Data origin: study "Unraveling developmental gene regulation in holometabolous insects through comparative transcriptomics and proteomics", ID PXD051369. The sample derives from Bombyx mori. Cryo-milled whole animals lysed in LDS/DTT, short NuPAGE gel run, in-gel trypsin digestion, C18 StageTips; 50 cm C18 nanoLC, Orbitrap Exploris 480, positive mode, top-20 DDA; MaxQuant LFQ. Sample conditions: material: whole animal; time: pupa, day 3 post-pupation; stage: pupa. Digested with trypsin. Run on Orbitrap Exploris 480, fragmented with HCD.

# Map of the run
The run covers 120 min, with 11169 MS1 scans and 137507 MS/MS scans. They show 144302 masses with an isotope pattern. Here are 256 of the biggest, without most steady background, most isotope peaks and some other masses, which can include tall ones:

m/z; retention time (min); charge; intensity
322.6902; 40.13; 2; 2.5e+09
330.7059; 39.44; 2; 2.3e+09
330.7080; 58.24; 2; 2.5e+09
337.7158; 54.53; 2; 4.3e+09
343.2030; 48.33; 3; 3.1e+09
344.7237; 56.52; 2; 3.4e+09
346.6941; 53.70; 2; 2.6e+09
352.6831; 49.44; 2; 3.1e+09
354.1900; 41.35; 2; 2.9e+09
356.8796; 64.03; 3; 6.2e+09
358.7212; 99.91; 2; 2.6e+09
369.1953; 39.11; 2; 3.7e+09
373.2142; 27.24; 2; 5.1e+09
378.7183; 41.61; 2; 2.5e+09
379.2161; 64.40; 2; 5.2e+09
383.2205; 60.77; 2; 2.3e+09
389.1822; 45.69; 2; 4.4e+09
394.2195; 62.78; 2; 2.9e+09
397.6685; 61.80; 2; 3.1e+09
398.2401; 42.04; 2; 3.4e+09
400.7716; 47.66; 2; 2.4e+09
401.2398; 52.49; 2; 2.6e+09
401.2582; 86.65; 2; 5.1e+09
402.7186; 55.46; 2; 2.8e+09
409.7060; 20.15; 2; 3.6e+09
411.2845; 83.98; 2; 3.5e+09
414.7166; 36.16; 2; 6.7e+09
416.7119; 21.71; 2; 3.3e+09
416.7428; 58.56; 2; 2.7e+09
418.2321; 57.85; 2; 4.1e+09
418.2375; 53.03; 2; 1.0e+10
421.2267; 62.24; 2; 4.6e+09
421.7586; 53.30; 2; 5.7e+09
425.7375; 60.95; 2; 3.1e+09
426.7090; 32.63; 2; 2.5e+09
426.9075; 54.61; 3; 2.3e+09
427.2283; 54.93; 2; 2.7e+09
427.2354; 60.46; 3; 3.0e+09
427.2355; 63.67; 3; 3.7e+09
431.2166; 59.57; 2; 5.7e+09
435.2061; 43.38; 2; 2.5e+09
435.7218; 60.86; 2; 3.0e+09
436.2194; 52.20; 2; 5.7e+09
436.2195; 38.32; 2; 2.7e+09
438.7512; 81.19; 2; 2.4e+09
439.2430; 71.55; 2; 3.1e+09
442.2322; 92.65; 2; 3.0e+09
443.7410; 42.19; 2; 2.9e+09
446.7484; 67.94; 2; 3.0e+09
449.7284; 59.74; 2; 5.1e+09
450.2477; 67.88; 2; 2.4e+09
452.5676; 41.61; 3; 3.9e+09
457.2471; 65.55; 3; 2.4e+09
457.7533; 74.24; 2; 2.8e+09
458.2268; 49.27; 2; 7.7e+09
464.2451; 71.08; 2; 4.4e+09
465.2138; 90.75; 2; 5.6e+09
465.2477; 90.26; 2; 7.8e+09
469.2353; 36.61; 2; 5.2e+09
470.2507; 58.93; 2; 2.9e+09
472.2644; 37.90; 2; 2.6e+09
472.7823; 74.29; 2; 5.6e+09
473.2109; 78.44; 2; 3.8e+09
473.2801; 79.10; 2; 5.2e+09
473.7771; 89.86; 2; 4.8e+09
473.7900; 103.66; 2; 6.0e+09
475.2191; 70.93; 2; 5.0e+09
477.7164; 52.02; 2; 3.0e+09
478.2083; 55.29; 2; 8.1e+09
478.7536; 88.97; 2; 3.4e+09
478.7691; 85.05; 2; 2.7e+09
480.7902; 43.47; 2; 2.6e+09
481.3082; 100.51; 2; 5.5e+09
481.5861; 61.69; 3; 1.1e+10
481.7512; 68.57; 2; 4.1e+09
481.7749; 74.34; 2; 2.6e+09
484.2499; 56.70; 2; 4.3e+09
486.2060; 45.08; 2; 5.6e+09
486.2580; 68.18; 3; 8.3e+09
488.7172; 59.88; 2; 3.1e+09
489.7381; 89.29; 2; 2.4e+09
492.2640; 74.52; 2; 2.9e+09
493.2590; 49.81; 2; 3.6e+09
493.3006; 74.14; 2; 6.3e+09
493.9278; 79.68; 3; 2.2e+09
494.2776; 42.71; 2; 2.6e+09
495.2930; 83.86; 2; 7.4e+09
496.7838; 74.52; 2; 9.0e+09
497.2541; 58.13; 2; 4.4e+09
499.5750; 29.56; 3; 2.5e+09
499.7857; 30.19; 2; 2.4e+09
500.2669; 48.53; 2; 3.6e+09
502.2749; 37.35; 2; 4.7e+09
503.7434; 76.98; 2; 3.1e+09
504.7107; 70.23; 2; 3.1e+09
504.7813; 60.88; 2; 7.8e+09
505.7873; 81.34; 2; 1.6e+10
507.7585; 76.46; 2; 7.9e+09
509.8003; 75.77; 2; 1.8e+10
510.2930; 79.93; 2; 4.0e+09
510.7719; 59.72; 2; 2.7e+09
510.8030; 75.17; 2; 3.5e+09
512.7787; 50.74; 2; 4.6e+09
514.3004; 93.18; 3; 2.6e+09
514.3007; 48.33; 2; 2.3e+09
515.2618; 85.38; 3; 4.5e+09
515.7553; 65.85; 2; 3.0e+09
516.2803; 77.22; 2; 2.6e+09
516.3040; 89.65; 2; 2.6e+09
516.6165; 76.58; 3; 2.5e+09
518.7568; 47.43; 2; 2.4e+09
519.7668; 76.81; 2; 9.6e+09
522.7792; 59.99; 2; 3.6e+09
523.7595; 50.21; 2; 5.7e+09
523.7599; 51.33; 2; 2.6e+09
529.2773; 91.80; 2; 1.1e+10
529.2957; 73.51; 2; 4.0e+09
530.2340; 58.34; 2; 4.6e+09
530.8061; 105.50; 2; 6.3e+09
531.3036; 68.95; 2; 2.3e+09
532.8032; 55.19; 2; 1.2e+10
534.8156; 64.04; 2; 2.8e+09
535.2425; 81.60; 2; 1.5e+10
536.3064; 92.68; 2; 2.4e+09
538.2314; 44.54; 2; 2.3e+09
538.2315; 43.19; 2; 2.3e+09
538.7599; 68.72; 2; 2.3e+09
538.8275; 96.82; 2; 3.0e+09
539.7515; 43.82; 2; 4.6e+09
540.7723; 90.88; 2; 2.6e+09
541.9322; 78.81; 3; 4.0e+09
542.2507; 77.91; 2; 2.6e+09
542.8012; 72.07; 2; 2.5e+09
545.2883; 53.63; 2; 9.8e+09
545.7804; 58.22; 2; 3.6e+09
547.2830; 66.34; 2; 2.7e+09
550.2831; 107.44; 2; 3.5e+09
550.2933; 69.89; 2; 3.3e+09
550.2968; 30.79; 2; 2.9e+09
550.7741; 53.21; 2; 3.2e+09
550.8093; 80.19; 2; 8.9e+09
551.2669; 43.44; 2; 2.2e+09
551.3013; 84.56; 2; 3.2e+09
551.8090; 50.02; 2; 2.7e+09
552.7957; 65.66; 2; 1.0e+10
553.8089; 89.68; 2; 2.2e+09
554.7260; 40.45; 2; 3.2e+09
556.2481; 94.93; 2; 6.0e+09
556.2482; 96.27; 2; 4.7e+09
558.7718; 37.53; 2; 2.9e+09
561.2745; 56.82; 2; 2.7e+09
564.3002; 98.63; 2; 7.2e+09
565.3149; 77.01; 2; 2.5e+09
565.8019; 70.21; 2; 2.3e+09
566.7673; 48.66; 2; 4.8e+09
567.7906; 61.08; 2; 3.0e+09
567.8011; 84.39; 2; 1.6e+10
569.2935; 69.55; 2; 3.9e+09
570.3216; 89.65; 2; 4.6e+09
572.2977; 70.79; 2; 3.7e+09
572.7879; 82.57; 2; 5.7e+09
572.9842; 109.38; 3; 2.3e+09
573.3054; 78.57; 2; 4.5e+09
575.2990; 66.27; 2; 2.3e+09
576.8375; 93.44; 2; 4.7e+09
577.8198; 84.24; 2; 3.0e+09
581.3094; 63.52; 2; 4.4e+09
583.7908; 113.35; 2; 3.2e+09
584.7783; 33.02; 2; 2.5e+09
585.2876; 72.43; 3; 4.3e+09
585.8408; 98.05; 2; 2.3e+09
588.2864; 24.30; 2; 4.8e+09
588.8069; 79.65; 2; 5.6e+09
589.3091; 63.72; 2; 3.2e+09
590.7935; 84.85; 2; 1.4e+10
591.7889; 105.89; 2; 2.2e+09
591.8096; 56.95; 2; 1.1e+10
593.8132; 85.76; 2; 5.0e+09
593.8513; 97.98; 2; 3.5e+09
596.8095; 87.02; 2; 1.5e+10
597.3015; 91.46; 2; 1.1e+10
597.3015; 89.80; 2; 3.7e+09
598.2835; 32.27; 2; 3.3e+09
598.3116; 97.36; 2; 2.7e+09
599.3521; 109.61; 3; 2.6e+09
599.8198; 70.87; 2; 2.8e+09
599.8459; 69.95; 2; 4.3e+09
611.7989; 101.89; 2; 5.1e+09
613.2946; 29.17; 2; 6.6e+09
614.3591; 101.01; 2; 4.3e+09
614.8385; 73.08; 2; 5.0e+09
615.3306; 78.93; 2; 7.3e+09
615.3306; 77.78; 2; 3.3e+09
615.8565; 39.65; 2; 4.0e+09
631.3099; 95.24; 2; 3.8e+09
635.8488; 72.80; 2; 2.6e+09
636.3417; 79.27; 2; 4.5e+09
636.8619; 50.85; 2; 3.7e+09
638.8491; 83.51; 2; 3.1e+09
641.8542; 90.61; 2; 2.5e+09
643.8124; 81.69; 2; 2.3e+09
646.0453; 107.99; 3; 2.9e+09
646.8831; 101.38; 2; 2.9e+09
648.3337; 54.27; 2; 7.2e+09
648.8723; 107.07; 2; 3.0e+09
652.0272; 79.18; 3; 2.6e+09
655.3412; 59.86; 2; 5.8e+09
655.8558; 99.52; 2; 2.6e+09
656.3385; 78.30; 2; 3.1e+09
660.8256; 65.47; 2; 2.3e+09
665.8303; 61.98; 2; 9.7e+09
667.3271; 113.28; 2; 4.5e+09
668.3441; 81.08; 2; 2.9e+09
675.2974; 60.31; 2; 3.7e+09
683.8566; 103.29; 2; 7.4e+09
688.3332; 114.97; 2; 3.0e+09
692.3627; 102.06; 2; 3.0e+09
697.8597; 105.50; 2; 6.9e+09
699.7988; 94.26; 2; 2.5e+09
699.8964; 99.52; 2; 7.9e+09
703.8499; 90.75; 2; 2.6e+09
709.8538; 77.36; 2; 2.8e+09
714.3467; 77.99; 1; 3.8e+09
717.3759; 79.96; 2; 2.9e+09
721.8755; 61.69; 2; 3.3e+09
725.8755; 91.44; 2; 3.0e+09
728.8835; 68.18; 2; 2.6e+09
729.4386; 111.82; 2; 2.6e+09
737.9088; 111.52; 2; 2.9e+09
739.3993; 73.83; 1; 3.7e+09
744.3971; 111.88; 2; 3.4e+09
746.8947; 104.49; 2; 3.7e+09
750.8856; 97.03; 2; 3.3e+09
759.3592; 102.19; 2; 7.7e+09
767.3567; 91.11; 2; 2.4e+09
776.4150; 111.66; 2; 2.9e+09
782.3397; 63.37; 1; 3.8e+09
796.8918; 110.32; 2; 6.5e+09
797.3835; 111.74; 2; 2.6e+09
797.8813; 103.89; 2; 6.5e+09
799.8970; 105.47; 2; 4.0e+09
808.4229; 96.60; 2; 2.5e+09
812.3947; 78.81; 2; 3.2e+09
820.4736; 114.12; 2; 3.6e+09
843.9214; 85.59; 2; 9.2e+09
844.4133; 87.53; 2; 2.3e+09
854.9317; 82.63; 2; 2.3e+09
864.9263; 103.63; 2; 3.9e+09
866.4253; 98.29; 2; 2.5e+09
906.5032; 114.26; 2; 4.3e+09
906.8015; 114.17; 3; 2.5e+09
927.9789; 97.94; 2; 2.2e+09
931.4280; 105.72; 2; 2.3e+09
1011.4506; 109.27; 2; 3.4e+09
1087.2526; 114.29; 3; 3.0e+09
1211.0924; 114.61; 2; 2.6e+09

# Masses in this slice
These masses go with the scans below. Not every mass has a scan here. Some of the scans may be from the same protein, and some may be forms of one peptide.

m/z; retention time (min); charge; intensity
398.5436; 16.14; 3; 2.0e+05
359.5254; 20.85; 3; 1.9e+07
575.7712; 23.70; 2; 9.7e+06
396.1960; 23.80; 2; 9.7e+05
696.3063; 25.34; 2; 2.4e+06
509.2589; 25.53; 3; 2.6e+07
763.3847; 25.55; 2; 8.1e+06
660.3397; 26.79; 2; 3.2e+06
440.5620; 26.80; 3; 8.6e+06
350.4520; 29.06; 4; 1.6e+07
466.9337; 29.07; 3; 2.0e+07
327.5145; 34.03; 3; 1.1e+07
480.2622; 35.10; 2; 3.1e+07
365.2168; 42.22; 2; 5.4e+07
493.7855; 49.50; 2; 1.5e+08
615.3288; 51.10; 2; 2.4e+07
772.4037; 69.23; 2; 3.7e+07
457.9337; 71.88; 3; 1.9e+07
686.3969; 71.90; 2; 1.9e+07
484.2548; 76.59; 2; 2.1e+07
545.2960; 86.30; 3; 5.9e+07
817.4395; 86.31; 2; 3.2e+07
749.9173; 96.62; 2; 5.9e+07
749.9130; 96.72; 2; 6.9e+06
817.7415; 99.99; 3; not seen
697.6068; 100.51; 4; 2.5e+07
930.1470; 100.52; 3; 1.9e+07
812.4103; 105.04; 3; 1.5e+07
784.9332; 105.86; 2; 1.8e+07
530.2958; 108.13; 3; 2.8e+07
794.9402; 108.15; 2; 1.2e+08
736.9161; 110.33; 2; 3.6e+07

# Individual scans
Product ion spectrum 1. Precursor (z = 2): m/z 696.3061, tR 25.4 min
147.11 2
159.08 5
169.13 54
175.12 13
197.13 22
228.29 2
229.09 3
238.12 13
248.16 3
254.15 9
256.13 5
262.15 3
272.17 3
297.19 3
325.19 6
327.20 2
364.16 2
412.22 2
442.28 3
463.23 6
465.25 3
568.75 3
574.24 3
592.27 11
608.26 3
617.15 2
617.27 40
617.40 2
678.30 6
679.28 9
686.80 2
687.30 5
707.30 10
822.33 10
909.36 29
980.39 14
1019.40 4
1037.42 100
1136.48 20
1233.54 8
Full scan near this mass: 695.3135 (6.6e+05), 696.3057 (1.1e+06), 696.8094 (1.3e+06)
Possible identities:
1) GTPVGASDDESNSR	99%
What each peak is:
  1037.42 y10
  169.13 internal PV-CO
  617.27 y12²⁺
  909.36 y8
  197.13 internal PV
  1136.48 y11
  980.39 y9
  175.12 y1
  238.12 b3-H2O
  592.27 y5
  822.33 y7
  707.30 y6
  254.15 internal PVG
  1233.54 y12
  463.23 y4
  325.19 internal PVGA
  159.08 b2
  256.13 b3
  687.30 precursor-H2O²⁺
  1019.40 y10-H2O
  608.26 y12-H2O²⁺
  568.75 y11²⁺
  262.15 y2
  465.25 b6-H2O
  412.22 b5

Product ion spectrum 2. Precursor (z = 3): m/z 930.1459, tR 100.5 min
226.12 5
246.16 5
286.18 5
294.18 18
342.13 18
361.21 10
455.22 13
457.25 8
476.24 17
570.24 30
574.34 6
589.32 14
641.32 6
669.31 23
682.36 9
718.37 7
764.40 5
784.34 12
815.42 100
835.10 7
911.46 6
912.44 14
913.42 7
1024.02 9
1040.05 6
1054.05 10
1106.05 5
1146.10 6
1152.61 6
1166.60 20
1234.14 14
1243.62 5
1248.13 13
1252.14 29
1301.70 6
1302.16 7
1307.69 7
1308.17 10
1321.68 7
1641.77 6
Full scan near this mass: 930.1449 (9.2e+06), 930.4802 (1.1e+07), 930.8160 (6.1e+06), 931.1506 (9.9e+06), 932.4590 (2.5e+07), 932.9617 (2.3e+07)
Possible identities:
1) LTESEAALVQQLAGLQSEAAAHAHDAR via the M+1 peak	35%
What each peak is:
  815.42 b8
  1152.61 b11-H2O
  246.16 y2
  1106.05 y22-NH3²⁺

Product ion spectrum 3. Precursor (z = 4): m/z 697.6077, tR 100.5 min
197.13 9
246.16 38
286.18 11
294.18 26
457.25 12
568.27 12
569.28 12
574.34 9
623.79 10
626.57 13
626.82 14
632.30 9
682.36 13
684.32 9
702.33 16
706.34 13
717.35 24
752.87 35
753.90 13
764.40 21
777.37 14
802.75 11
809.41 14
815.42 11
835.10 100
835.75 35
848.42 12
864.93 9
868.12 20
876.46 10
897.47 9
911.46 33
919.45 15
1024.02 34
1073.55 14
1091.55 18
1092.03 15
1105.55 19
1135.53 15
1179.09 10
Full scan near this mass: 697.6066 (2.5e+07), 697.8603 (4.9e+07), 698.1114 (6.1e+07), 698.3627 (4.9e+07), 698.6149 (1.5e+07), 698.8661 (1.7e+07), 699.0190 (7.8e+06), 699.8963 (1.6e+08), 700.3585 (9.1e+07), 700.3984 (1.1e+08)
Possible identities:
1) LTESEAALVQQLAGLQSEAAAHAHDAR	99%
What each peak is:
  246.16 y2
  752.87 y15²⁺
  717.35 y14²⁺
  702.33 b7
  919.45 y9
  1135.53 y11
  809.41 y16²⁺
  777.37 y7
  706.34 y6
  569.28 y5
  848.42 y8
  568.27 y11²⁺
  815.42 b8
  623.79 y12-NH3²⁺
  632.30 y12²⁺
  864.93 y17-NH3²⁺
  684.32 b7-H2O
  197.13 b2-H2O

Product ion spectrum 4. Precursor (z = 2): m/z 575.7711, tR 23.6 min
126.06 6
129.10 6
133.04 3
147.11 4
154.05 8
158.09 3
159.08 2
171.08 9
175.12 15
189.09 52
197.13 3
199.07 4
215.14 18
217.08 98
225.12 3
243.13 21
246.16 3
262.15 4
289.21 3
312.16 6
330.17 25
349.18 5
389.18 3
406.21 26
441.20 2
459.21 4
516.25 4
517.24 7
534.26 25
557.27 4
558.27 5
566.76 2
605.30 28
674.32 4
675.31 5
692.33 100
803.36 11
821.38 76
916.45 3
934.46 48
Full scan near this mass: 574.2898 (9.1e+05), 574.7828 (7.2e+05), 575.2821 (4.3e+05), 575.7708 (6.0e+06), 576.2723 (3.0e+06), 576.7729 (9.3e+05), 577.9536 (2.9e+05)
Possible identities:
1) SELESAQGSSR	99%
What each peak is:
  692.33 y7
  217.08 b2
  821.38 y8
  189.09 a2
  934.46 y9
  605.30 y6
  406.21 y4
  534.26 y5
  330.17 b3
  243.13 internal EL
  215.14 internal EL-CO
  175.12 y1
  803.36 y8-H2O
  517.24 y5-NH3
  312.16 b3-H2O
  675.31 y7-NH3
  349.18 y3
  459.21 b4
  674.32 y7-H2O
  199.07 b2-H2O
  262.15 y2
  516.25 y5-H2O
  158.09 y1-NH3
  916.45 y9-H2O
  389.18 y4-NH3
  225.12 internal EL-H2O
  159.08 internal SA
  566.76 precursor-H2O²⁺

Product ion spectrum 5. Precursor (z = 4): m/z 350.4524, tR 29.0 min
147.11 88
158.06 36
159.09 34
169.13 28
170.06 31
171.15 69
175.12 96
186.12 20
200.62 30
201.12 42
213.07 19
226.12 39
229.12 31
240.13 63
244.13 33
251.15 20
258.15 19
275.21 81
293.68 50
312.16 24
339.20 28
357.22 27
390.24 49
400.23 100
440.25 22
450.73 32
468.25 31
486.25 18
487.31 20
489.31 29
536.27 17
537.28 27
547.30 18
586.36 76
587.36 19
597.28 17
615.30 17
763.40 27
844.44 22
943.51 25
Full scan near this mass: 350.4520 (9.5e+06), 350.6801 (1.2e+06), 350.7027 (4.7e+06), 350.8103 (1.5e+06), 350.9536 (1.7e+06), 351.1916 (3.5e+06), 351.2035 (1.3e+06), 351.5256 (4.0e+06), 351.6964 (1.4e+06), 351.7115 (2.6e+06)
Possible identities:
1) VVEKVEEPVDKK	99%
What each peak is:
  147.11 y1
  275.21 y2
  586.36 y5
  171.15 a2
  293.68 y5²⁺
  390.24 y3
  489.31 y4
  339.20 internal VEK-H2O
  357.22 internal VEK
  943.51 y8
  312.16 internal PVD
  440.25 internal PVDK
  844.44 y7

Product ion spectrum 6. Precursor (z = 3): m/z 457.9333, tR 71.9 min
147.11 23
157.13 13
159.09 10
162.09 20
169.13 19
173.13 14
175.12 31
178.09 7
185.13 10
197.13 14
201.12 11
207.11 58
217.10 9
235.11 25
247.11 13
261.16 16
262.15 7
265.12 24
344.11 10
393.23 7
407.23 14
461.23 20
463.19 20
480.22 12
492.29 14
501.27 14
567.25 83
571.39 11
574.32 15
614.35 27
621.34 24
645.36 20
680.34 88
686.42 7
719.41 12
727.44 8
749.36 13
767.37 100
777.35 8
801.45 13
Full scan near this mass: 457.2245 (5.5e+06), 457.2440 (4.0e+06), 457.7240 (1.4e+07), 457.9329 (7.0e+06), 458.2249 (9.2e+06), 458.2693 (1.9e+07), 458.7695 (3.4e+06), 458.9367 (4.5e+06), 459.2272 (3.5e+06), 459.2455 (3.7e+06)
Possible identities:
1) KAATELLALAENK	99%
What each peak is:
  614.35 b6
  147.11 y1
  461.23 y4
  645.36 y6
  261.16 y2
  574.32 y5
  501.27 b5
  727.44 b7

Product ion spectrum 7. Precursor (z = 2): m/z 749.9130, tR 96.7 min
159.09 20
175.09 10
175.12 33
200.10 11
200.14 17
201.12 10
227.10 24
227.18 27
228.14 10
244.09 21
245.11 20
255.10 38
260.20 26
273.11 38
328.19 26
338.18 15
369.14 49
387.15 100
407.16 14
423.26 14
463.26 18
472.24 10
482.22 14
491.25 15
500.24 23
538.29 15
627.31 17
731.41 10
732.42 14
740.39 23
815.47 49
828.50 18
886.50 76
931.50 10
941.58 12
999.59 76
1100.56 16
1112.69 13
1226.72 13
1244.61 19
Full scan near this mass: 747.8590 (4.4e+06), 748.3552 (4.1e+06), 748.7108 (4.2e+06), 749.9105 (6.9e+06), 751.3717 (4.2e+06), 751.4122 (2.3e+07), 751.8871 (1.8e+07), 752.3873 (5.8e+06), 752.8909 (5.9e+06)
Possible identities:
1) AQETQLAEVAAVLR	70%
What each peak is:
  175.12 y1
  828.50 y8
  941.58 y9
  200.10 b2

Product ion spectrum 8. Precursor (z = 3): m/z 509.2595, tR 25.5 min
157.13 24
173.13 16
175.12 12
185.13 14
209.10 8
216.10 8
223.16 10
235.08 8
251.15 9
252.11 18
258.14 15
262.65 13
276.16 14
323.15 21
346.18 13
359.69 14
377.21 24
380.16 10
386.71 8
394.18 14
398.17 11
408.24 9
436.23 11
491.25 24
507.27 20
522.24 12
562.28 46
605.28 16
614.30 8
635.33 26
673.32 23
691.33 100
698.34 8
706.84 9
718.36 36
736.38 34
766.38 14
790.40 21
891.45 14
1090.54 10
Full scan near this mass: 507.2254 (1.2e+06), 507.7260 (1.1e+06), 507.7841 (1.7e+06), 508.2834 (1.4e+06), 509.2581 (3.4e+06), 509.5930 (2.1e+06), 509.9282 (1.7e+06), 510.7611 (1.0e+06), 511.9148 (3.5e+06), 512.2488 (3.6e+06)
Possible identities:
1) LANHAQTVEANTEK	99%
What each peak is:
  691.33 y6
  562.28 y5
  718.36 b7-H2O
  736.38 b7
  635.33 b6
  377.21 y3
  157.13 a2
  491.25 y4
  673.32 y6-H2O
  323.15 internal ANH
  790.40 y7
  507.27 b5
  252.11 internal NH
  258.14 y2-H2O
  276.16 y2
  359.69 b7-H2O²⁺
  891.45 y8
  394.18 internal ANHA
  185.13 b2
  436.23 b4
  1090.54 y10
  706.84 y13²⁺
  614.30 y11²⁺
  209.10 internal HA
  698.34 y13-NH3²⁺
  216.10 internal NT

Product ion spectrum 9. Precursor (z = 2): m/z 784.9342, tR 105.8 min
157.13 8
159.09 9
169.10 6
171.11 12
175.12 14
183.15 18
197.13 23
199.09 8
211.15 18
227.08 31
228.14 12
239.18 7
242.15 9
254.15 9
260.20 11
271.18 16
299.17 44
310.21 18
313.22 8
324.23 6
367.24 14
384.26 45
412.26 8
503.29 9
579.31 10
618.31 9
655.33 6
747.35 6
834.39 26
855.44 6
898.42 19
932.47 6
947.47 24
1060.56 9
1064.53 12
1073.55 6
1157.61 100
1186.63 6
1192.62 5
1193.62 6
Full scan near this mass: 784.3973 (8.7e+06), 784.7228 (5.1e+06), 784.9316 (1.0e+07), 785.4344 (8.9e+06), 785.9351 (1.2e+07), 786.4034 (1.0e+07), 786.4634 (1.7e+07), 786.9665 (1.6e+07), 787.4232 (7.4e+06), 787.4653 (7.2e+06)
Possible identities:
1) AGLGLPLLSEDQDLK	99%
What each peak is:
  1157.61 y10
  384.26 a5
  299.17 b4
  834.39 y7
  947.47 y8
  183.15 internal LP-CO
  211.15 internal LP
  271.18 a4
  171.11 internal GL
  228.14 internal GLG
  260.20 y2
  579.31 y10²⁺
  242.15 b3
  1060.56 y9
  503.29 y4
  618.31 y5
  412.26 b5
  747.35 y6
  324.23 internal LPL
  655.33 internal PLLSED

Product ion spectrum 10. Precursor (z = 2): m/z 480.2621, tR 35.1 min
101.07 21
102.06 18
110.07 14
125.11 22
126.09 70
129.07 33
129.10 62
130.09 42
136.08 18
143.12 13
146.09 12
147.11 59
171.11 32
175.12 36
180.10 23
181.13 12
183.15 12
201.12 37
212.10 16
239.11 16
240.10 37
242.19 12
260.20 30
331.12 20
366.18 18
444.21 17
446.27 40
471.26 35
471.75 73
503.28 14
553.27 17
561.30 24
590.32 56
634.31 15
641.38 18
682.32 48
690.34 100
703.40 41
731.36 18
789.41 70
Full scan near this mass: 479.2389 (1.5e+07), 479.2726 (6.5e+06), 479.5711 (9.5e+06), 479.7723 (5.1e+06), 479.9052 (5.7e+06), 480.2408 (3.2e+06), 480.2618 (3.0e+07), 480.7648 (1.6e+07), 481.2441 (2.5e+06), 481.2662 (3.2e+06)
Possible identities:
1) QQLSNEIK	99%
What each peak is:
  471.75 precursor-NH3²⁺
  129.10 y1-H2O
  147.11 y1
  590.32 y5
  682.32 b6-H2O
  130.09 y1-NH3
  703.40 y6
  240.10 b2-NH3
  471.26 precursor-H2O²⁺
  260.20 y2
  101.07 a1
  331.12 internal SNE
  102.06 imm E
  553.27 b5-H2O
  444.21 internal LSNE
  239.11 b2-H2O
  503.28 y4
  242.19 y2-H2O

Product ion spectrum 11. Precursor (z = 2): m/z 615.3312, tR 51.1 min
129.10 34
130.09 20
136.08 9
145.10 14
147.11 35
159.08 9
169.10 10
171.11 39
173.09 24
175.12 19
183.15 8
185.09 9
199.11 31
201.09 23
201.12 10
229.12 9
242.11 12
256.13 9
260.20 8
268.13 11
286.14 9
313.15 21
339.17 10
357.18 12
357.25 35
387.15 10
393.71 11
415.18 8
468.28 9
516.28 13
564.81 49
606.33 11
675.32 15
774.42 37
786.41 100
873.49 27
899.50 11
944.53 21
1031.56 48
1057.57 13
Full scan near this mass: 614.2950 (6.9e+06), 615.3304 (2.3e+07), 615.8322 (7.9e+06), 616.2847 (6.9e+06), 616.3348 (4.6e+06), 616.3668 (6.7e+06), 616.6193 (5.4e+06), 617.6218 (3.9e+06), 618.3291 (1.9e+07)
Possible identities:
1) TASALPAQDSLR	90%
What each peak is:
  786.41 y7
  564.81 y11²⁺
  173.09 b2
  313.15 b4-H2O
  175.12 y1
  145.10 a2
  1057.57 y10
  242.11 b3-H2O
  606.33 precursor-H2O²⁺
  899.50 y8
  393.71 y7²⁺

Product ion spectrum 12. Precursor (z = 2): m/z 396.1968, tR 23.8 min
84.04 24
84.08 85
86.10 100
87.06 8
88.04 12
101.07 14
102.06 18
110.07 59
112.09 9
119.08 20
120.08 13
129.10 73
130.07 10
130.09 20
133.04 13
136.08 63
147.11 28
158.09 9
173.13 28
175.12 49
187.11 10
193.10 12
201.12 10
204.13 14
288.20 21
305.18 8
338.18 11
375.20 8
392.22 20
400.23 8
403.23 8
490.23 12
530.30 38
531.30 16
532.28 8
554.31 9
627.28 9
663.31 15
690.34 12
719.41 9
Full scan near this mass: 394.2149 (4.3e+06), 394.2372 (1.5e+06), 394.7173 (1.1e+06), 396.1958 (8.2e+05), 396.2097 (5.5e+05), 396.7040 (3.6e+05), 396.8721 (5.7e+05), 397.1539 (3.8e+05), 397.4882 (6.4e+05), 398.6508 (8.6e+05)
Possible identities:
1) TSLN[+0.9840]AER	70%
What each peak is:
  86.10 imm L/I
  175.12 y1
  84.04 imm E-H2O
  102.06 imm E
  690.34 y6
  490.23 y4
  112.09 imm R-NH3
  158.09 y1-NH3
  375.20 y3

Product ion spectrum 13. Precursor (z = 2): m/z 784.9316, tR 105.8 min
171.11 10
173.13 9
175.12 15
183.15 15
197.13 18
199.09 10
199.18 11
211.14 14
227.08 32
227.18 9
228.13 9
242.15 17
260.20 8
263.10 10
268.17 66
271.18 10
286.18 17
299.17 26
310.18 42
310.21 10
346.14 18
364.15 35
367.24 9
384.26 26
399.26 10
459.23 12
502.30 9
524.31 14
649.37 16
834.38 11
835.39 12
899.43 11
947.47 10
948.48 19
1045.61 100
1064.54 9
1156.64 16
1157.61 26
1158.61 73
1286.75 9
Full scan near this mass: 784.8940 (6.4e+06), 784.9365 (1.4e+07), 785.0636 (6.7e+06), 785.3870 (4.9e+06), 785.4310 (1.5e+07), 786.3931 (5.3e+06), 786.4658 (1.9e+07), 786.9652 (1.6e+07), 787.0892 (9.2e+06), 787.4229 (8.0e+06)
Same precursor as scan 9 and at about the same time. Shared peaks include that scan's b3, b4, y2, y7, y8 and y10.
Possible identities:
1) AGLGLPLLSEDQDLK	90%
What each peak is:
  1157.61 y10
  299.17 b4
  242.15 b3
  834.38 y7
  271.18 a4
  947.47 y8
  260.20 y2

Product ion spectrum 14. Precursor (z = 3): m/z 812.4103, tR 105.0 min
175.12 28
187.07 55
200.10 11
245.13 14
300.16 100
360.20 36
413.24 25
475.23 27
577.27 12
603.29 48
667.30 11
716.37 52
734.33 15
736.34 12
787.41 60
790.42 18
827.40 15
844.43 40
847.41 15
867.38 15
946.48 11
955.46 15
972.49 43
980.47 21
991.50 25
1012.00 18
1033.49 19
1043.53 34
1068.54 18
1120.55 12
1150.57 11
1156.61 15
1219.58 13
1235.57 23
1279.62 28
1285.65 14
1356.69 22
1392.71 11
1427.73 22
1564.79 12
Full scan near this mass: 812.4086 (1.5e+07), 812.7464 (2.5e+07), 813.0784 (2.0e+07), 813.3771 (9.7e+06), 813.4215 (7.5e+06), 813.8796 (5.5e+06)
Possible identities:
1) DALLMAQQHAAELAQQLQDANR	99%
What each peak is:
  300.16 b3
  187.07 b2
  716.37 y6
  603.29 y5
  972.49 y8
  844.43 y7
  360.20 y3
  1043.53 y9
  1279.62 b12
  175.12 y1
  475.23 y4
  413.24 b4
  1356.69 y12
  1427.73 y13
  1068.54 y19²⁺
  1012.00 y18²⁺
  955.46 y8-NH3
  827.40 y7-NH3
  1156.61 y10
  1285.65 y11
  1564.79 y14
  200.10 internal AQ
  946.48 y17²⁺
  1150.57 b11
Looks chimeric with: LNPQHTVPTIVDEGFPLWESR [z=3] - y4 577.27, y6 787.41, b7 790.42, y8 991.50, y9 1120.55, y10 1235.57

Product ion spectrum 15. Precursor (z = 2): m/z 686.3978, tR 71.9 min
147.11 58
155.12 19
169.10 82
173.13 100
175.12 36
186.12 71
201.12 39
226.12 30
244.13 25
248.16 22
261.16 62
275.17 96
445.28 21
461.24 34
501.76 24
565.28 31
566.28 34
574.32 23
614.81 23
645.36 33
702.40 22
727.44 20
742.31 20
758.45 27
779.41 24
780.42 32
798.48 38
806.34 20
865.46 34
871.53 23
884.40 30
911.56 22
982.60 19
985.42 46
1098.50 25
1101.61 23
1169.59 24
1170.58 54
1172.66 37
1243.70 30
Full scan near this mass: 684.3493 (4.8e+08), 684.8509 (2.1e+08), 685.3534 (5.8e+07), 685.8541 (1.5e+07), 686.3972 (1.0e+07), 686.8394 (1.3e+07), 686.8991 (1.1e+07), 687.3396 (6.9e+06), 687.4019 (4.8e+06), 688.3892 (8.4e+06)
The same neutral mass as scan 6, in a different charge state and at about the same time. The peaks in common include that scan's b7, y1, y2, y4, y5 and y6.
Possible identities:
1) KAATELLALAENK	99%
What each peak is:
  261.16 y2
  147.11 y1
  798.48 b8
  1172.66 y11
  461.24 y4
  645.36 y6
  1243.70 y12
  758.45 y7
  244.13 y2-NH3
  574.32 y5
  871.53 y8
  1101.61 y10
  911.56 b9
  727.44 b7
  982.60 b10

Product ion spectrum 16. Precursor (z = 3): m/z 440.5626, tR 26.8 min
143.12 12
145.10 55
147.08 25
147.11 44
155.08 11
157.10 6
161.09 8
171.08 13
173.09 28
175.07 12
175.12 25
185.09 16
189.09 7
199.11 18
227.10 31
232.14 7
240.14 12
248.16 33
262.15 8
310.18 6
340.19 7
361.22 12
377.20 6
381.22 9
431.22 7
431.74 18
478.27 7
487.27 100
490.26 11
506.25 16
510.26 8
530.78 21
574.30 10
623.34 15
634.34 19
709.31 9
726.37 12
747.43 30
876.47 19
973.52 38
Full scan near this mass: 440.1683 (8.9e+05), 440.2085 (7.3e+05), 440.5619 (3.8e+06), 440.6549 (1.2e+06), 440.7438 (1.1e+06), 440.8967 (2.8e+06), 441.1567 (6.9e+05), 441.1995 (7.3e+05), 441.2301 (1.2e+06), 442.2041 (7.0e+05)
Possible identities:
1) ATSSPELKEETK	99%
What each peak is:
  487.27 y8²⁺
  145.10 a2
  147.11 y1
  973.52 y8
  248.16 y2
  227.10 internal PE
  747.43 y6
  173.09 b2
  147.08 internal SS-CO
  530.78 y9²⁺
  634.34 y5
  876.47 y7
  199.11 internal PE-CO
  506.25 y4
  185.09 internal SP
  171.08 internal TS-H2O
  175.07 internal SS
  726.37 internal PELKEE
  155.08 b2-H2O
  574.30 y10²⁺
  161.09 internal TS-CO
  189.09 internal TS
  340.19 internal PEL
  157.10 internal SP-CO

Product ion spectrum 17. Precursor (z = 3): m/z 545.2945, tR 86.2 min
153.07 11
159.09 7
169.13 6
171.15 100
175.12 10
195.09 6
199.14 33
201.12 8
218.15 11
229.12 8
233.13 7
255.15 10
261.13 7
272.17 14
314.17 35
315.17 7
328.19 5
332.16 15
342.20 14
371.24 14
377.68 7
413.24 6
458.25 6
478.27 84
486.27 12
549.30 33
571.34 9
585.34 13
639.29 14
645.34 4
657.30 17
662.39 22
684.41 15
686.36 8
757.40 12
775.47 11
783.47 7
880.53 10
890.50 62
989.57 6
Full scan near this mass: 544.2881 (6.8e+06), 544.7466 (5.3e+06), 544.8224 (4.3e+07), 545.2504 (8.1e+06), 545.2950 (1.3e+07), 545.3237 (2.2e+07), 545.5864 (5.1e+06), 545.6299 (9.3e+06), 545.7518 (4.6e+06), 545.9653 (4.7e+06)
Possible identities:
1) GHVEFSPPVVVDVPR	99%
What each peak is:
  657.30 b6
  684.41 y6
  332.16 internal FSP
  272.17 y2
  639.29 b6-H2O
  371.24 y3
  585.34 y5
  486.27 y4
  175.12 y1
  880.53 y8
  255.15 y2-NH3
  783.47 y7
  377.68 b7²⁺
  413.24 internal VVVD
  195.09 b2
Looks chimeric with: VVDLLAPYAK [z=2] - b2 199.14, y2 218.15, b3 314.17, y4 478.27, y5 549.30, y6 662.39, y7 775.47, y8 890.50, y9 989.57

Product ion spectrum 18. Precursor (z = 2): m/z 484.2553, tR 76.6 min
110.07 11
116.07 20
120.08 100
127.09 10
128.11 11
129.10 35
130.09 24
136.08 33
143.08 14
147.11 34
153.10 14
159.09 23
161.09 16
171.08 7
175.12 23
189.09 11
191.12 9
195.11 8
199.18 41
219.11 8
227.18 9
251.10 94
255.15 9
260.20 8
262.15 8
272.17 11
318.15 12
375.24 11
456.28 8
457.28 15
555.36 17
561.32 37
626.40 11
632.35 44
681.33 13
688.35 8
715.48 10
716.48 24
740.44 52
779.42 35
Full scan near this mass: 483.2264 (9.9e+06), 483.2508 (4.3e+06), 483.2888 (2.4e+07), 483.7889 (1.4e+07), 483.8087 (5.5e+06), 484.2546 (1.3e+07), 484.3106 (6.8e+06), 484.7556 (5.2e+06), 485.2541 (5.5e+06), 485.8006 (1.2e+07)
Possible identities:
1) STFAWISR	99%
What each peak is:
  120.08 imm F
  632.35 y5
  561.32 y4
  779.42 y6
  159.09 imm W
  175.12 y1
  161.09 a2
  318.15 b3-H2O
  375.24 y3
  189.09 b2
  688.35 b6-H2O
  262.15 y2
  171.08 b2-H2O

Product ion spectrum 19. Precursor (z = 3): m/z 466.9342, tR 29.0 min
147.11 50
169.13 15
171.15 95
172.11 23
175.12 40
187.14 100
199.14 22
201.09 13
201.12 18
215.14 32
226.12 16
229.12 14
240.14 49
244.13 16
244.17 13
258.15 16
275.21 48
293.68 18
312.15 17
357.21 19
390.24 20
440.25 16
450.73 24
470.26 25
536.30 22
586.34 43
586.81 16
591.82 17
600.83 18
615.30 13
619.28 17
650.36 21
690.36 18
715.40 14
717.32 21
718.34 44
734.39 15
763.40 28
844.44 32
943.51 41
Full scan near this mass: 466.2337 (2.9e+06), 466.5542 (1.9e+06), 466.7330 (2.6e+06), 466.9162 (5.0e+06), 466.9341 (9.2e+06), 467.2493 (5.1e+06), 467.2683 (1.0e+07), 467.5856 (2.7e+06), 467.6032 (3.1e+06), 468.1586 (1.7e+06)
The same neutral mass as scan 5, at another charge and at about the same time. Shared peaks include that scan's y1, y2, y3, y5²⁺, y7 and y8.
Possible identities:
1) VVEKVEEPVDKK	99%
What each peak is:
  171.15 a2
  147.11 y1
  275.21 y2
  943.51 y8
  844.44 y7
  199.14 b2
  536.30 y9²⁺
  650.36 y11²⁺
  390.24 y3
  357.21 internal VEK
  293.68 y5²⁺
  600.83 y10²⁺
  591.82 y10-H2O²⁺
  440.25 internal PVDK
  715.40 y6

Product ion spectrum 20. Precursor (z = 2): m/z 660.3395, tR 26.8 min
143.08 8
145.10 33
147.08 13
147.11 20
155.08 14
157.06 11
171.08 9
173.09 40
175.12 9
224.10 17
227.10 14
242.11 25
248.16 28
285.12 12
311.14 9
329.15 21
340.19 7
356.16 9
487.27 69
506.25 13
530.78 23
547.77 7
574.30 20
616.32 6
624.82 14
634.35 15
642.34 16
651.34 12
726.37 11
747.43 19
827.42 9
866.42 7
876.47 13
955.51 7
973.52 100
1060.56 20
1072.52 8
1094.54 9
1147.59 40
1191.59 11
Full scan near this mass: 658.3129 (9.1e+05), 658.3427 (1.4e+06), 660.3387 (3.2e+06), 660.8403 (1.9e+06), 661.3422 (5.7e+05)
Same neutral mass as scan 16, in a different charge state and at about the same time. Recurring here: that scan's y4, y5, y6, y7, y8, y8²⁺, y9²⁺ and y10²⁺.
Possible identities:
1) ATSSPELKEETK	99%
What each peak is:
  973.52 y8
  487.27 y8²⁺
  173.09 b2
  1147.59 y10
  145.10 a2
  248.16 y2
  242.11 b3-H2O
  530.78 y9²⁺
  329.15 b4-H2O
  1060.56 y9
  147.11 y1
  574.30 y10²⁺
  747.43 y6
  634.35 y5
  227.10 internal PE
  624.82 y11²⁺
  155.08 b2-H2O
  506.25 y4
  876.47 y7
  651.34 precursor-H2O²⁺
  726.37 internal PELKEE
  1072.52 b10
  955.51 y8-H2O

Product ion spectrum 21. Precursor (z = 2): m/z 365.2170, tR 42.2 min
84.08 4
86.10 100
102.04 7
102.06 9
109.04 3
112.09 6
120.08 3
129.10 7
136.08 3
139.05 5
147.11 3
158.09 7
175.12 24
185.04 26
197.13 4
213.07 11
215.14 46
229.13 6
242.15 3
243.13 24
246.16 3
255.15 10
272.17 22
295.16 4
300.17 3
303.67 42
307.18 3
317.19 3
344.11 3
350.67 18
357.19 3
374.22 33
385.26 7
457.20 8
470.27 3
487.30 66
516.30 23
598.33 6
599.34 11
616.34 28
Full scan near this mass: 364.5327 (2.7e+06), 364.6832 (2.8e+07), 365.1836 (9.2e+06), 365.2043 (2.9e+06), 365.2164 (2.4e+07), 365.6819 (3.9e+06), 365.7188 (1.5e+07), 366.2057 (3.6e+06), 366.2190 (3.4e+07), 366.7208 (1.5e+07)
Possible identities:
1) LELGAAR	99%
What each peak is:
  86.10 imm L/I
  487.30 y5
  215.14 a2
  374.22 y4
  616.34 y6
  175.12 y1
  243.13 b2
  102.06 imm E
  158.09 y1-NH3
  112.09 imm R-NH3
  598.33 y6-H2O
  229.13 y2-NH3
  470.27 y5-NH3
  242.15 internal LGA
  357.19 y4-NH3
  246.16 y2
  317.19 y3
  300.17 y3-NH3

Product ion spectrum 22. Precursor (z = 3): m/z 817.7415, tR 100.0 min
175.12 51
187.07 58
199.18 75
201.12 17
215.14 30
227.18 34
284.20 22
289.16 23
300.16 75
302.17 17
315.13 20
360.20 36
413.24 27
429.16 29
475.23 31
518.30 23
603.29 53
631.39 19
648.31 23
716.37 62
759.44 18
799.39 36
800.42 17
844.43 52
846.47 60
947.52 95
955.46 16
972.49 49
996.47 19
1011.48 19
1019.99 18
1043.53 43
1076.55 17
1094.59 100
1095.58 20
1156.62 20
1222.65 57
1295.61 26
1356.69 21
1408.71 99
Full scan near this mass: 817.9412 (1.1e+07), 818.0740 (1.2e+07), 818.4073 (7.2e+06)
Against scan 14, the neutral mass is about 15.99 Da heavier. The peaks in common include that scan's y4, y5, y6, y7, y8, y9, y10 and y12. Moved by the same mass, divided by the ion's charge: that scan's b12 to 1295.61, y18²⁺ to 1019.99, y19²⁺ to 1076.55.
Possible identities:
1) DALLM[+15.9949]AQQHAAELAQQLQDANR	99%
What each peak is:
  199.18 internal LL-CO
  300.16 b3
  716.37 y6
  187.07 b2
  603.29 y5
  844.43 y7
  175.12 y1
  972.49 y8
  1043.53 y9
  360.20 y3
  227.18 internal LL
  475.23 y4
  413.24 b4
  1295.61 b12
  289.16 y2
  648.31 b12²⁺
  1356.69 y12
  315.13 internal QDA
  1156.62 y10
  1011.48 y18-NH3²⁺
  1019.99 y18²⁺
  1076.55 y19²⁺
  955.46 y8-NH3

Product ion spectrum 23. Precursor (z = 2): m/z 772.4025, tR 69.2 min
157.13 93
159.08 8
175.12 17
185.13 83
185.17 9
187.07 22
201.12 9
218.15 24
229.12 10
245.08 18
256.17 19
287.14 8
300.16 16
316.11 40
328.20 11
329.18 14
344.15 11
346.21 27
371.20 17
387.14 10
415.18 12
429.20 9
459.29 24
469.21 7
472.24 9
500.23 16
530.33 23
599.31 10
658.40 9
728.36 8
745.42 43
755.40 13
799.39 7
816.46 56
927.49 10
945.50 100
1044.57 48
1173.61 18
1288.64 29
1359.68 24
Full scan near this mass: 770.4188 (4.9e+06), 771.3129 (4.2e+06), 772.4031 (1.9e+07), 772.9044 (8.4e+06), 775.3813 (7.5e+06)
Possible identities:
1) ALADEVEASQALQAK	99%
What each peak is:
  945.50 y9
  157.13 a2
  185.13 b2
  816.46 y8
  1044.57 y10
  745.42 y7
  316.11 internal ADE
  1288.64 y12
  346.21 y3
  218.15 y2
  1359.68 y13
  459.29 y4
  530.33 y5
  187.07 internal AD
  256.17 b3
  245.08 internal DE
  1173.61 y11
  371.20 b4
  500.23 b5
  300.16 internal LAD
  329.18 y3-NH3
  415.18 internal ADEV
  344.15 internal DEV
  328.20 y3-H2O
  599.31 b6
  927.49 y9-H2O
  229.12 internal EV
  658.40 y6
  429.20 internal LADE
  201.12 y2-NH3
  472.24 a5
  287.14 internal ASQ
  159.08 internal AS

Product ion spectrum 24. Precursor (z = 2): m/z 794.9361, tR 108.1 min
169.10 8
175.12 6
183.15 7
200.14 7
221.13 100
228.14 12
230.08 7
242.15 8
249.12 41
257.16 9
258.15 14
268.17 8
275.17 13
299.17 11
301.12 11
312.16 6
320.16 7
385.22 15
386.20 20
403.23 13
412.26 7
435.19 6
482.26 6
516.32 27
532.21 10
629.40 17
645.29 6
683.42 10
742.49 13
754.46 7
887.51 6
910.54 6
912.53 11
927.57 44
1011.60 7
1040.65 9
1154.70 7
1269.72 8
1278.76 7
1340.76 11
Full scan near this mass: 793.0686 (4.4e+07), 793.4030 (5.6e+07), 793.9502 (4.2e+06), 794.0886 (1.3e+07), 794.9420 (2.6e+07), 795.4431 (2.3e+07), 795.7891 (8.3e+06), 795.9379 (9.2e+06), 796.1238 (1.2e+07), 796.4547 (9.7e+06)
Possible identities:
1) TFADNLGQLLLQQK	99%
What each peak is:
  221.13 a2
  927.57 y8
  249.12 b2
  516.32 y4
  386.20 y3-NH3
  629.40 y5
  385.22 y3-H2O
  258.15 y2-NH3
  742.49 y6
  403.23 y3
  275.17 y2
  228.14 internal NL
  1340.76 y12
  299.17 internal LGQ
  301.12 internal ADN
  532.21 b5-NH3
  1040.65 y9
  257.16 y2-H2O
  1269.72 y11
  242.15 internal QL
  412.26 internal LGQL
  1154.70 y10
  200.14 internal NL-CO
  230.08 internal DN
  320.16 b3
  435.19 b4
  910.54 y8-NH3
  645.29 b6-NH3

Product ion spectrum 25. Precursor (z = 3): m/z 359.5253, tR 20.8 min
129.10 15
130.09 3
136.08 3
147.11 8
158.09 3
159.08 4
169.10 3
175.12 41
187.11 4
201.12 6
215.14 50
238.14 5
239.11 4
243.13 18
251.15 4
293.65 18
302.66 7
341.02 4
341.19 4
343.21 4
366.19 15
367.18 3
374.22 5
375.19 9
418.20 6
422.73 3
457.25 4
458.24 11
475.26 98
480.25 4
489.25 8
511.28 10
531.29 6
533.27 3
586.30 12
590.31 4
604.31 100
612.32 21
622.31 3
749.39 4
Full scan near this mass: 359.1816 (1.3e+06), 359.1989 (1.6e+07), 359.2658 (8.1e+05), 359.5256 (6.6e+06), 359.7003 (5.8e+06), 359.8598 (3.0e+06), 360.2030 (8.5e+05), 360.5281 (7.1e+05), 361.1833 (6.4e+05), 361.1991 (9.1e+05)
Possible identities:
1) VDLHTHQAR	99%
What each peak is:
  175.12 y1
  612.32 y5
  366.19 y6-H2O²⁺
  511.28 y4
  375.19 y6²⁺
  489.25 y8²⁺
  374.22 y3
  749.39 y6
  480.25 y8-H2O²⁺
  187.11 a2
  422.73 y7-H2O²⁺
  158.09 y1-NH3

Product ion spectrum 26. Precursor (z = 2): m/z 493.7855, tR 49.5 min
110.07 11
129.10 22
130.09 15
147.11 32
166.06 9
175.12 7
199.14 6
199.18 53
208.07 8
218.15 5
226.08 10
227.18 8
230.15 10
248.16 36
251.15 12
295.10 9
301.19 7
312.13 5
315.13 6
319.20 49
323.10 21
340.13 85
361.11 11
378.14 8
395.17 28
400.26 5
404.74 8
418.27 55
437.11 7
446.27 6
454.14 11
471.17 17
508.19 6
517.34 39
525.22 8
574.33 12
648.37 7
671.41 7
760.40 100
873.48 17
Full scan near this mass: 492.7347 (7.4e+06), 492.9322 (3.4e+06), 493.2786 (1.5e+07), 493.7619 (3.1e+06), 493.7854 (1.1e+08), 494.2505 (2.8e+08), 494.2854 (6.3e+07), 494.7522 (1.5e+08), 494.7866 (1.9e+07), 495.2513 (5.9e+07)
Possible identities:
1) IIGEQLSAR	99%
What each peak is:
  760.40 y7
  199.18 a2
  873.48 y8
  574.33 y5
  227.18 b2
  175.12 y1
  446.27 y4
  315.13 internal GEQ

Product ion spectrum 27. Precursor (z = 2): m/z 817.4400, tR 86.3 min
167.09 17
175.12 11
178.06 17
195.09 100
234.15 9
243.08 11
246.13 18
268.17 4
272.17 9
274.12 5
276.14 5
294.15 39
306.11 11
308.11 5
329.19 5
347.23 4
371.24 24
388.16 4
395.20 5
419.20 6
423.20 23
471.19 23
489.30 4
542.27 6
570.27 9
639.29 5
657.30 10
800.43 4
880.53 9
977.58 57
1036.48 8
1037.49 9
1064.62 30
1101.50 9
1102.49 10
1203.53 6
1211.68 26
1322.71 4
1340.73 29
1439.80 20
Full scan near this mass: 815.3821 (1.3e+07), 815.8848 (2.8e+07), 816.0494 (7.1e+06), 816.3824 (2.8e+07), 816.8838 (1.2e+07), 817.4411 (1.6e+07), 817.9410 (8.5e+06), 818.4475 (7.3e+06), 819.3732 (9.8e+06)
Same neutral mass as scan 17, in a different charge state and at about the same time. The peaks in common include scan 17's b2, b6, y1, y2, y3 and y8.
Possible identities:
1) GHVEFSPPVVVDVPR	99%
What each peak is:
  195.09 b2
  977.58 y9
  294.15 b3
  1064.62 y10
  1340.73 y12
  1211.68 y11
  371.24 y3
  423.20 b4
  1439.80 y13
  167.09 a2
  175.12 y1
  657.30 b6
  880.53 y8
  570.27 b5
  272.17 y2
  542.27 a5
  639.29 b6-H2O
  395.20 a4
  276.14 b3-H2O
  1322.71 y12-H2O
  489.30 y9²⁺

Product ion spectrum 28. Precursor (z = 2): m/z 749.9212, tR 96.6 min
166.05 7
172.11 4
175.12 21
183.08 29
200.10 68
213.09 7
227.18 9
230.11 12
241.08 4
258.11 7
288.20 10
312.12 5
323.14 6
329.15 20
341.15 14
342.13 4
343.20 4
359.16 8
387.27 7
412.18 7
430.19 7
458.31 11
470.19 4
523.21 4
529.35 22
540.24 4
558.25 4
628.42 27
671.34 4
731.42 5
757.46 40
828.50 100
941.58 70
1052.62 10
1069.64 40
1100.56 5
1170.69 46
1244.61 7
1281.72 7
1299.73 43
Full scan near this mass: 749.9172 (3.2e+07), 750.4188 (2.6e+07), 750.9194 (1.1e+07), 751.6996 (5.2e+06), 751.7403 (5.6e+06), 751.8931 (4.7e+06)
Possible identities:
1) AQETQLAEVAAVLR	90%
What each peak is:
  828.50 y8
  941.58 y9
  200.10 b2
  1170.69 y11
  1299.73 y12
  1069.64 y10
  757.46 y7
  183.08 b2-NH3
  628.42 y6
  529.35 y5
  175.12 y1
  329.15 b3
  341.15 internal QET-H2O
  230.11 internal TQ
  458.31 y4
  288.20 y2
  1052.62 y10-NH3
  359.16 internal QET
  430.19 b4
  412.18 b4-H2O
  1281.72 y12-H2O
  387.27 y3
  258.11 internal QE
  312.12 b3-NH3
  671.34 b6
  558.25 b5
  172.11 a2
  343.20 internal TQL
  540.24 b5-H2O

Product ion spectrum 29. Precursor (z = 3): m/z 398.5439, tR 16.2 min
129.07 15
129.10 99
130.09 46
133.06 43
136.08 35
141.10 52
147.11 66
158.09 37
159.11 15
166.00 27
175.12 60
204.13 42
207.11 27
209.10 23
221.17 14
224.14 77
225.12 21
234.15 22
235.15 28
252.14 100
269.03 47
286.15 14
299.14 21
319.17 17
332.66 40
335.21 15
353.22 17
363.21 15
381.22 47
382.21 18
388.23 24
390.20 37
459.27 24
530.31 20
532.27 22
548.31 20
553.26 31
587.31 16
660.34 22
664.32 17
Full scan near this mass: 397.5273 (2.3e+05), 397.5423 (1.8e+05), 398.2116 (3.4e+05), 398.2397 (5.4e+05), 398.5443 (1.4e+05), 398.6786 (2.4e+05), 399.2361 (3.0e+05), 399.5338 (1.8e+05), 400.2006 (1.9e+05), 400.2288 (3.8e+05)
Possible identities: no peptide assigned

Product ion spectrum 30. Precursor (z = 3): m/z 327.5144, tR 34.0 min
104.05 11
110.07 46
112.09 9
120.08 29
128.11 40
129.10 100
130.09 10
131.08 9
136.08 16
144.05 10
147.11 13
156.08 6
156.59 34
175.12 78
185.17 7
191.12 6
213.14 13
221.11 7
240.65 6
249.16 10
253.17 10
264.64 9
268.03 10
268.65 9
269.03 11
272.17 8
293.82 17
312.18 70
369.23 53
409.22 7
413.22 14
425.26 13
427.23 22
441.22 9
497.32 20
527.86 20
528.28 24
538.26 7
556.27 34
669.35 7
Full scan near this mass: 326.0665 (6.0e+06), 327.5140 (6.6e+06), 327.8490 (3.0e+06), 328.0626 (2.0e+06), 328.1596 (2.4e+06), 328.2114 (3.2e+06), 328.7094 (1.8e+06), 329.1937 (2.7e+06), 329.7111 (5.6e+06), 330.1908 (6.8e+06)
Possible identities:
1) [+42.0106]-LRDELHR	85%
What each peak is:
  175.12 y1
  312.18 y2
  110.07 imm H
  128.11 a1
  556.27 b4
  156.59 y2²⁺
  528.28 a4
  427.23 b3
  413.22 y6²⁺
  213.14 y3²⁺
  425.26 y3
  268.65 y4-H2O²⁺
  112.09 imm R-NH3
  538.26 b4-H2O
  409.22 b3-H2O

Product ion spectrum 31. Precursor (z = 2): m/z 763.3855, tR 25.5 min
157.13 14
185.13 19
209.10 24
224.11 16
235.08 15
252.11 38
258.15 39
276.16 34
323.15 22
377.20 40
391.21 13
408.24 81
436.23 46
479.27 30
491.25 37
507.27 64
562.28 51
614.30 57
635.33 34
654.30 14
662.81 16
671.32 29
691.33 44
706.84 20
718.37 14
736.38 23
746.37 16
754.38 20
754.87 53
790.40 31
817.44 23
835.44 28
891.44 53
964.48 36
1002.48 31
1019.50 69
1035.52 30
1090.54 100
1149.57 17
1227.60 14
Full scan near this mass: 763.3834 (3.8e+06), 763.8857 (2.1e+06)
The same neutral mass as scan 8, at another charge and at about the same time. Recurring here: scan 8's y4, y5, y6, y7, y8, y10, y11²⁺ and y13²⁺.
Possible identities:
1) LANHAQTVEANTEK	99%
What each peak is:
  1090.54 y10
  408.24 a4
  1019.50 y9
  507.27 b5
  614.30 y11²⁺
  754.87 precursor-NH3²⁺
  891.44 y8
  562.28 y5
  436.23 b4
  691.33 y6
  377.20 y3
  258.15 y2-H2O
  252.11 internal NH
  491.25 y4
  964.48 b9
  276.16 y2
  635.33 b6
  790.40 y7
  1002.48 y9-NH3
  479.27 a5
  1035.52 b10
  671.32 y12²⁺
  835.44 b8
  209.10 internal HA
  736.38 b7
  817.44 b8-H2O
  323.15 internal ANH
  754.38 precursor-H2O²⁺
  706.84 y13²⁺
  185.13 b2
  1149.57 b11
  224.11 internal NH-CO
  662.81 y12-NH3²⁺
  157.13 a2
  1227.60 y11
  718.37 b7-H2O

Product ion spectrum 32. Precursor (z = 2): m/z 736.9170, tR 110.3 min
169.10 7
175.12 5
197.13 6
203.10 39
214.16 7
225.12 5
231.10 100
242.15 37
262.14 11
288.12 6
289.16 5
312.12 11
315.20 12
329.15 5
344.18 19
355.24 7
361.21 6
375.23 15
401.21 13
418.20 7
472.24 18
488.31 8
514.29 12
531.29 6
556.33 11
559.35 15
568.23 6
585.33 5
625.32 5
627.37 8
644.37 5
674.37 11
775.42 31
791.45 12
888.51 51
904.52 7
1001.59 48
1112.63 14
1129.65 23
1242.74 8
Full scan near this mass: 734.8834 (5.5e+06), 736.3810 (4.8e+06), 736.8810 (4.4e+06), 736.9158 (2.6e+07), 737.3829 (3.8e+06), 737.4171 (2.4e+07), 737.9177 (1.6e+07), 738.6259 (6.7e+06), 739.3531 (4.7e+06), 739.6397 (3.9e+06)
Possible identities:
1) TEIQILTDALLDK	99%
What each peak is:
  231.10 b2
  888.51 y8
  1001.59 y9
  203.10 a2
  242.15 internal IQ
  775.42 y7
  1129.65 y10
  344.18 b3
  472.24 b4
  375.23 y3
  559.35 y5
  1112.63 y10-NH3
  401.21 internal LTDA
  262.14 y2
  556.33 y10-H2O²⁺
  674.37 y6
  1242.74 y11
  488.31 y4
  355.24 internal IQI
  214.16 internal IQ-CO
  288.12 internal TDA
  585.33 b5

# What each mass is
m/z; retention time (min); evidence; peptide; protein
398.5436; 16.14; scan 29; unlabelled; -
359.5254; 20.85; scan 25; VDLHTHQAR; Ribosome-binding protein 1 (A0A8R2DL96)
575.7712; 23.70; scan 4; SELESAQGSSR; Ribosome-binding protein 1 (A0A8R2DL96)
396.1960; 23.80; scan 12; TSLN[+0.9840]AER (uncertain); Ribosome-binding protein 1 (A0A8R2DL96), if the peptide is right
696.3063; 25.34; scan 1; GTPVGASDDESNSR; Zinc finger protein-like 1 homolog (A0A8R2ARF3)
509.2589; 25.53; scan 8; LANHAQTVEANTEK; Ribosome-binding protein 1 (A0A8R2DL96)
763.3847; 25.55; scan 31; LANHAQTVEANTEK; Ribosome-binding protein 1 (A0A8R2DL96)
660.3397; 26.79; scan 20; ATSSPELKEETK; Ribosome-binding protein 1 (A0A8R2DL96)
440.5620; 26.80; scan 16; ATSSPELKEETK; Ribosome-binding protein 1 (A0A8R2DL96)
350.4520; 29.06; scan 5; VVEKVEEPVDKK; Ribosome-binding protein 1 (A0A8R2DL96)
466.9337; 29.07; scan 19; VVEKVEEPVDKK; Ribosome-binding protein 1 (A0A8R2DL96)
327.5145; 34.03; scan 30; [+42.0106]-LRDELHR; Ribosome-binding protein 1 (A0A8R2DL96)
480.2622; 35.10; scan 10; QQLSNEIK; Ribosome-binding protein 1 (A0A8R2DL96)
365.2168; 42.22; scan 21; LELGAAR; Ribosome-binding protein 1 (A0A8R2DL96)
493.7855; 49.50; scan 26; IIGEQLSAR; Ribosome-binding protein 1 (A0A8R2DL96)
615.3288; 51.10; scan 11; TASALPAQDSLR; Ribosome-binding protein 1 (A0A8R2DL96)
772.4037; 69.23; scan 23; ALADEVEASQALQAK; Ribosome-binding protein 1 (A0A8R2DL96)
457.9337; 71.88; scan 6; KAATELLALAENK; Ribosome-binding protein 1 (A0A8R2DL96)
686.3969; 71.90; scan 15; KAATELLALAENK; Ribosome-binding protein 1 (A0A8R2DL96)
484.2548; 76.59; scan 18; STFAWISR; Zinc finger protein-like 1 homolog (A0A8R2ARF3)
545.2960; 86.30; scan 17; GHVEFSPPVVVDVPR; Ribosome-binding protein 1 (A0A8R2DL96)
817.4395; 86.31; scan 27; GHVEFSPPVVVDVPR; Ribosome-binding protein 1 (A0A8R2DL96)
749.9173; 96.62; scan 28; AQETQLAEVAAVLR; Ribosome-binding protein 1 (A0A8R2DL96)
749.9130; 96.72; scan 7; AQETQLAEVAAVLR (uncertain); Ribosome-binding protein 1 (A0A8R2DL96), if the peptide is right
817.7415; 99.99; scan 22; DALLM[+15.9949]AQQHAAELAQQLQDANR; Ribosome-binding protein 1 (A0A8R2DL96)
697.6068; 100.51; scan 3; LTESEAALVQQLAGLQSEAAAHAHDAR; Ribosome-binding protein 1 (A0A8R2DL96)
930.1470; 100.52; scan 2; LTESEAALVQQLAGLQSEAAAHAHDAR via the M+1 peak (only a guess); Ribosome-binding protein 1 (A0A8R2DL96), if the peptide is right
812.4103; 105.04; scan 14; DALLMAQQHAAELAQQLQDANR; Ribosome-binding protein 1 (A0A8R2DL96)
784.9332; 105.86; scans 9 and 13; AGLGLPLLSEDQDLK; Zinc finger protein-like 1 homolog (A0A8R2ARF3)
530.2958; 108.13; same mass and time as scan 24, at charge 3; TFADNLGQLLLQQK; Ribosome-binding protein 1 (A0A8R2DL96)
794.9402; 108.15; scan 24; TFADNLGQLLLQQK; Ribosome-binding protein 1 (A0A8R2DL96)
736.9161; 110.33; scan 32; TEIQILTDALLDK; Ribosome-binding protein 1 (A0A8R2DL96)

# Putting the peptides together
- Scans 1, 9, 13 and 18: 3 peptides of Zinc finger protein-like 1 homolog (101740223, A0A8R2ARF3). These scans cover residues 130-144, 166-179 and 243-250 of its 313 residues.
- Scans 3, 4, 5, 6, 8, 10, 11, 14, 15, 16, 17, 19, 20, 21, 22, 23, 24, 25, 26, 27, 28, 30, 31 and 32: 18 peptides of Ribosome-binding protein 1 (A0A8R2DL96). These scans cover residues 42-54, 105-119, 188-199, 216-227, 333-345, 377-391, 429-437, 479-505, 509-537, 567-580, 590-606, 651-661, 670-676, 706-717, 723-736 and 756-769 of its 913 residues. Scans 2, 7 and 12 may belong here too.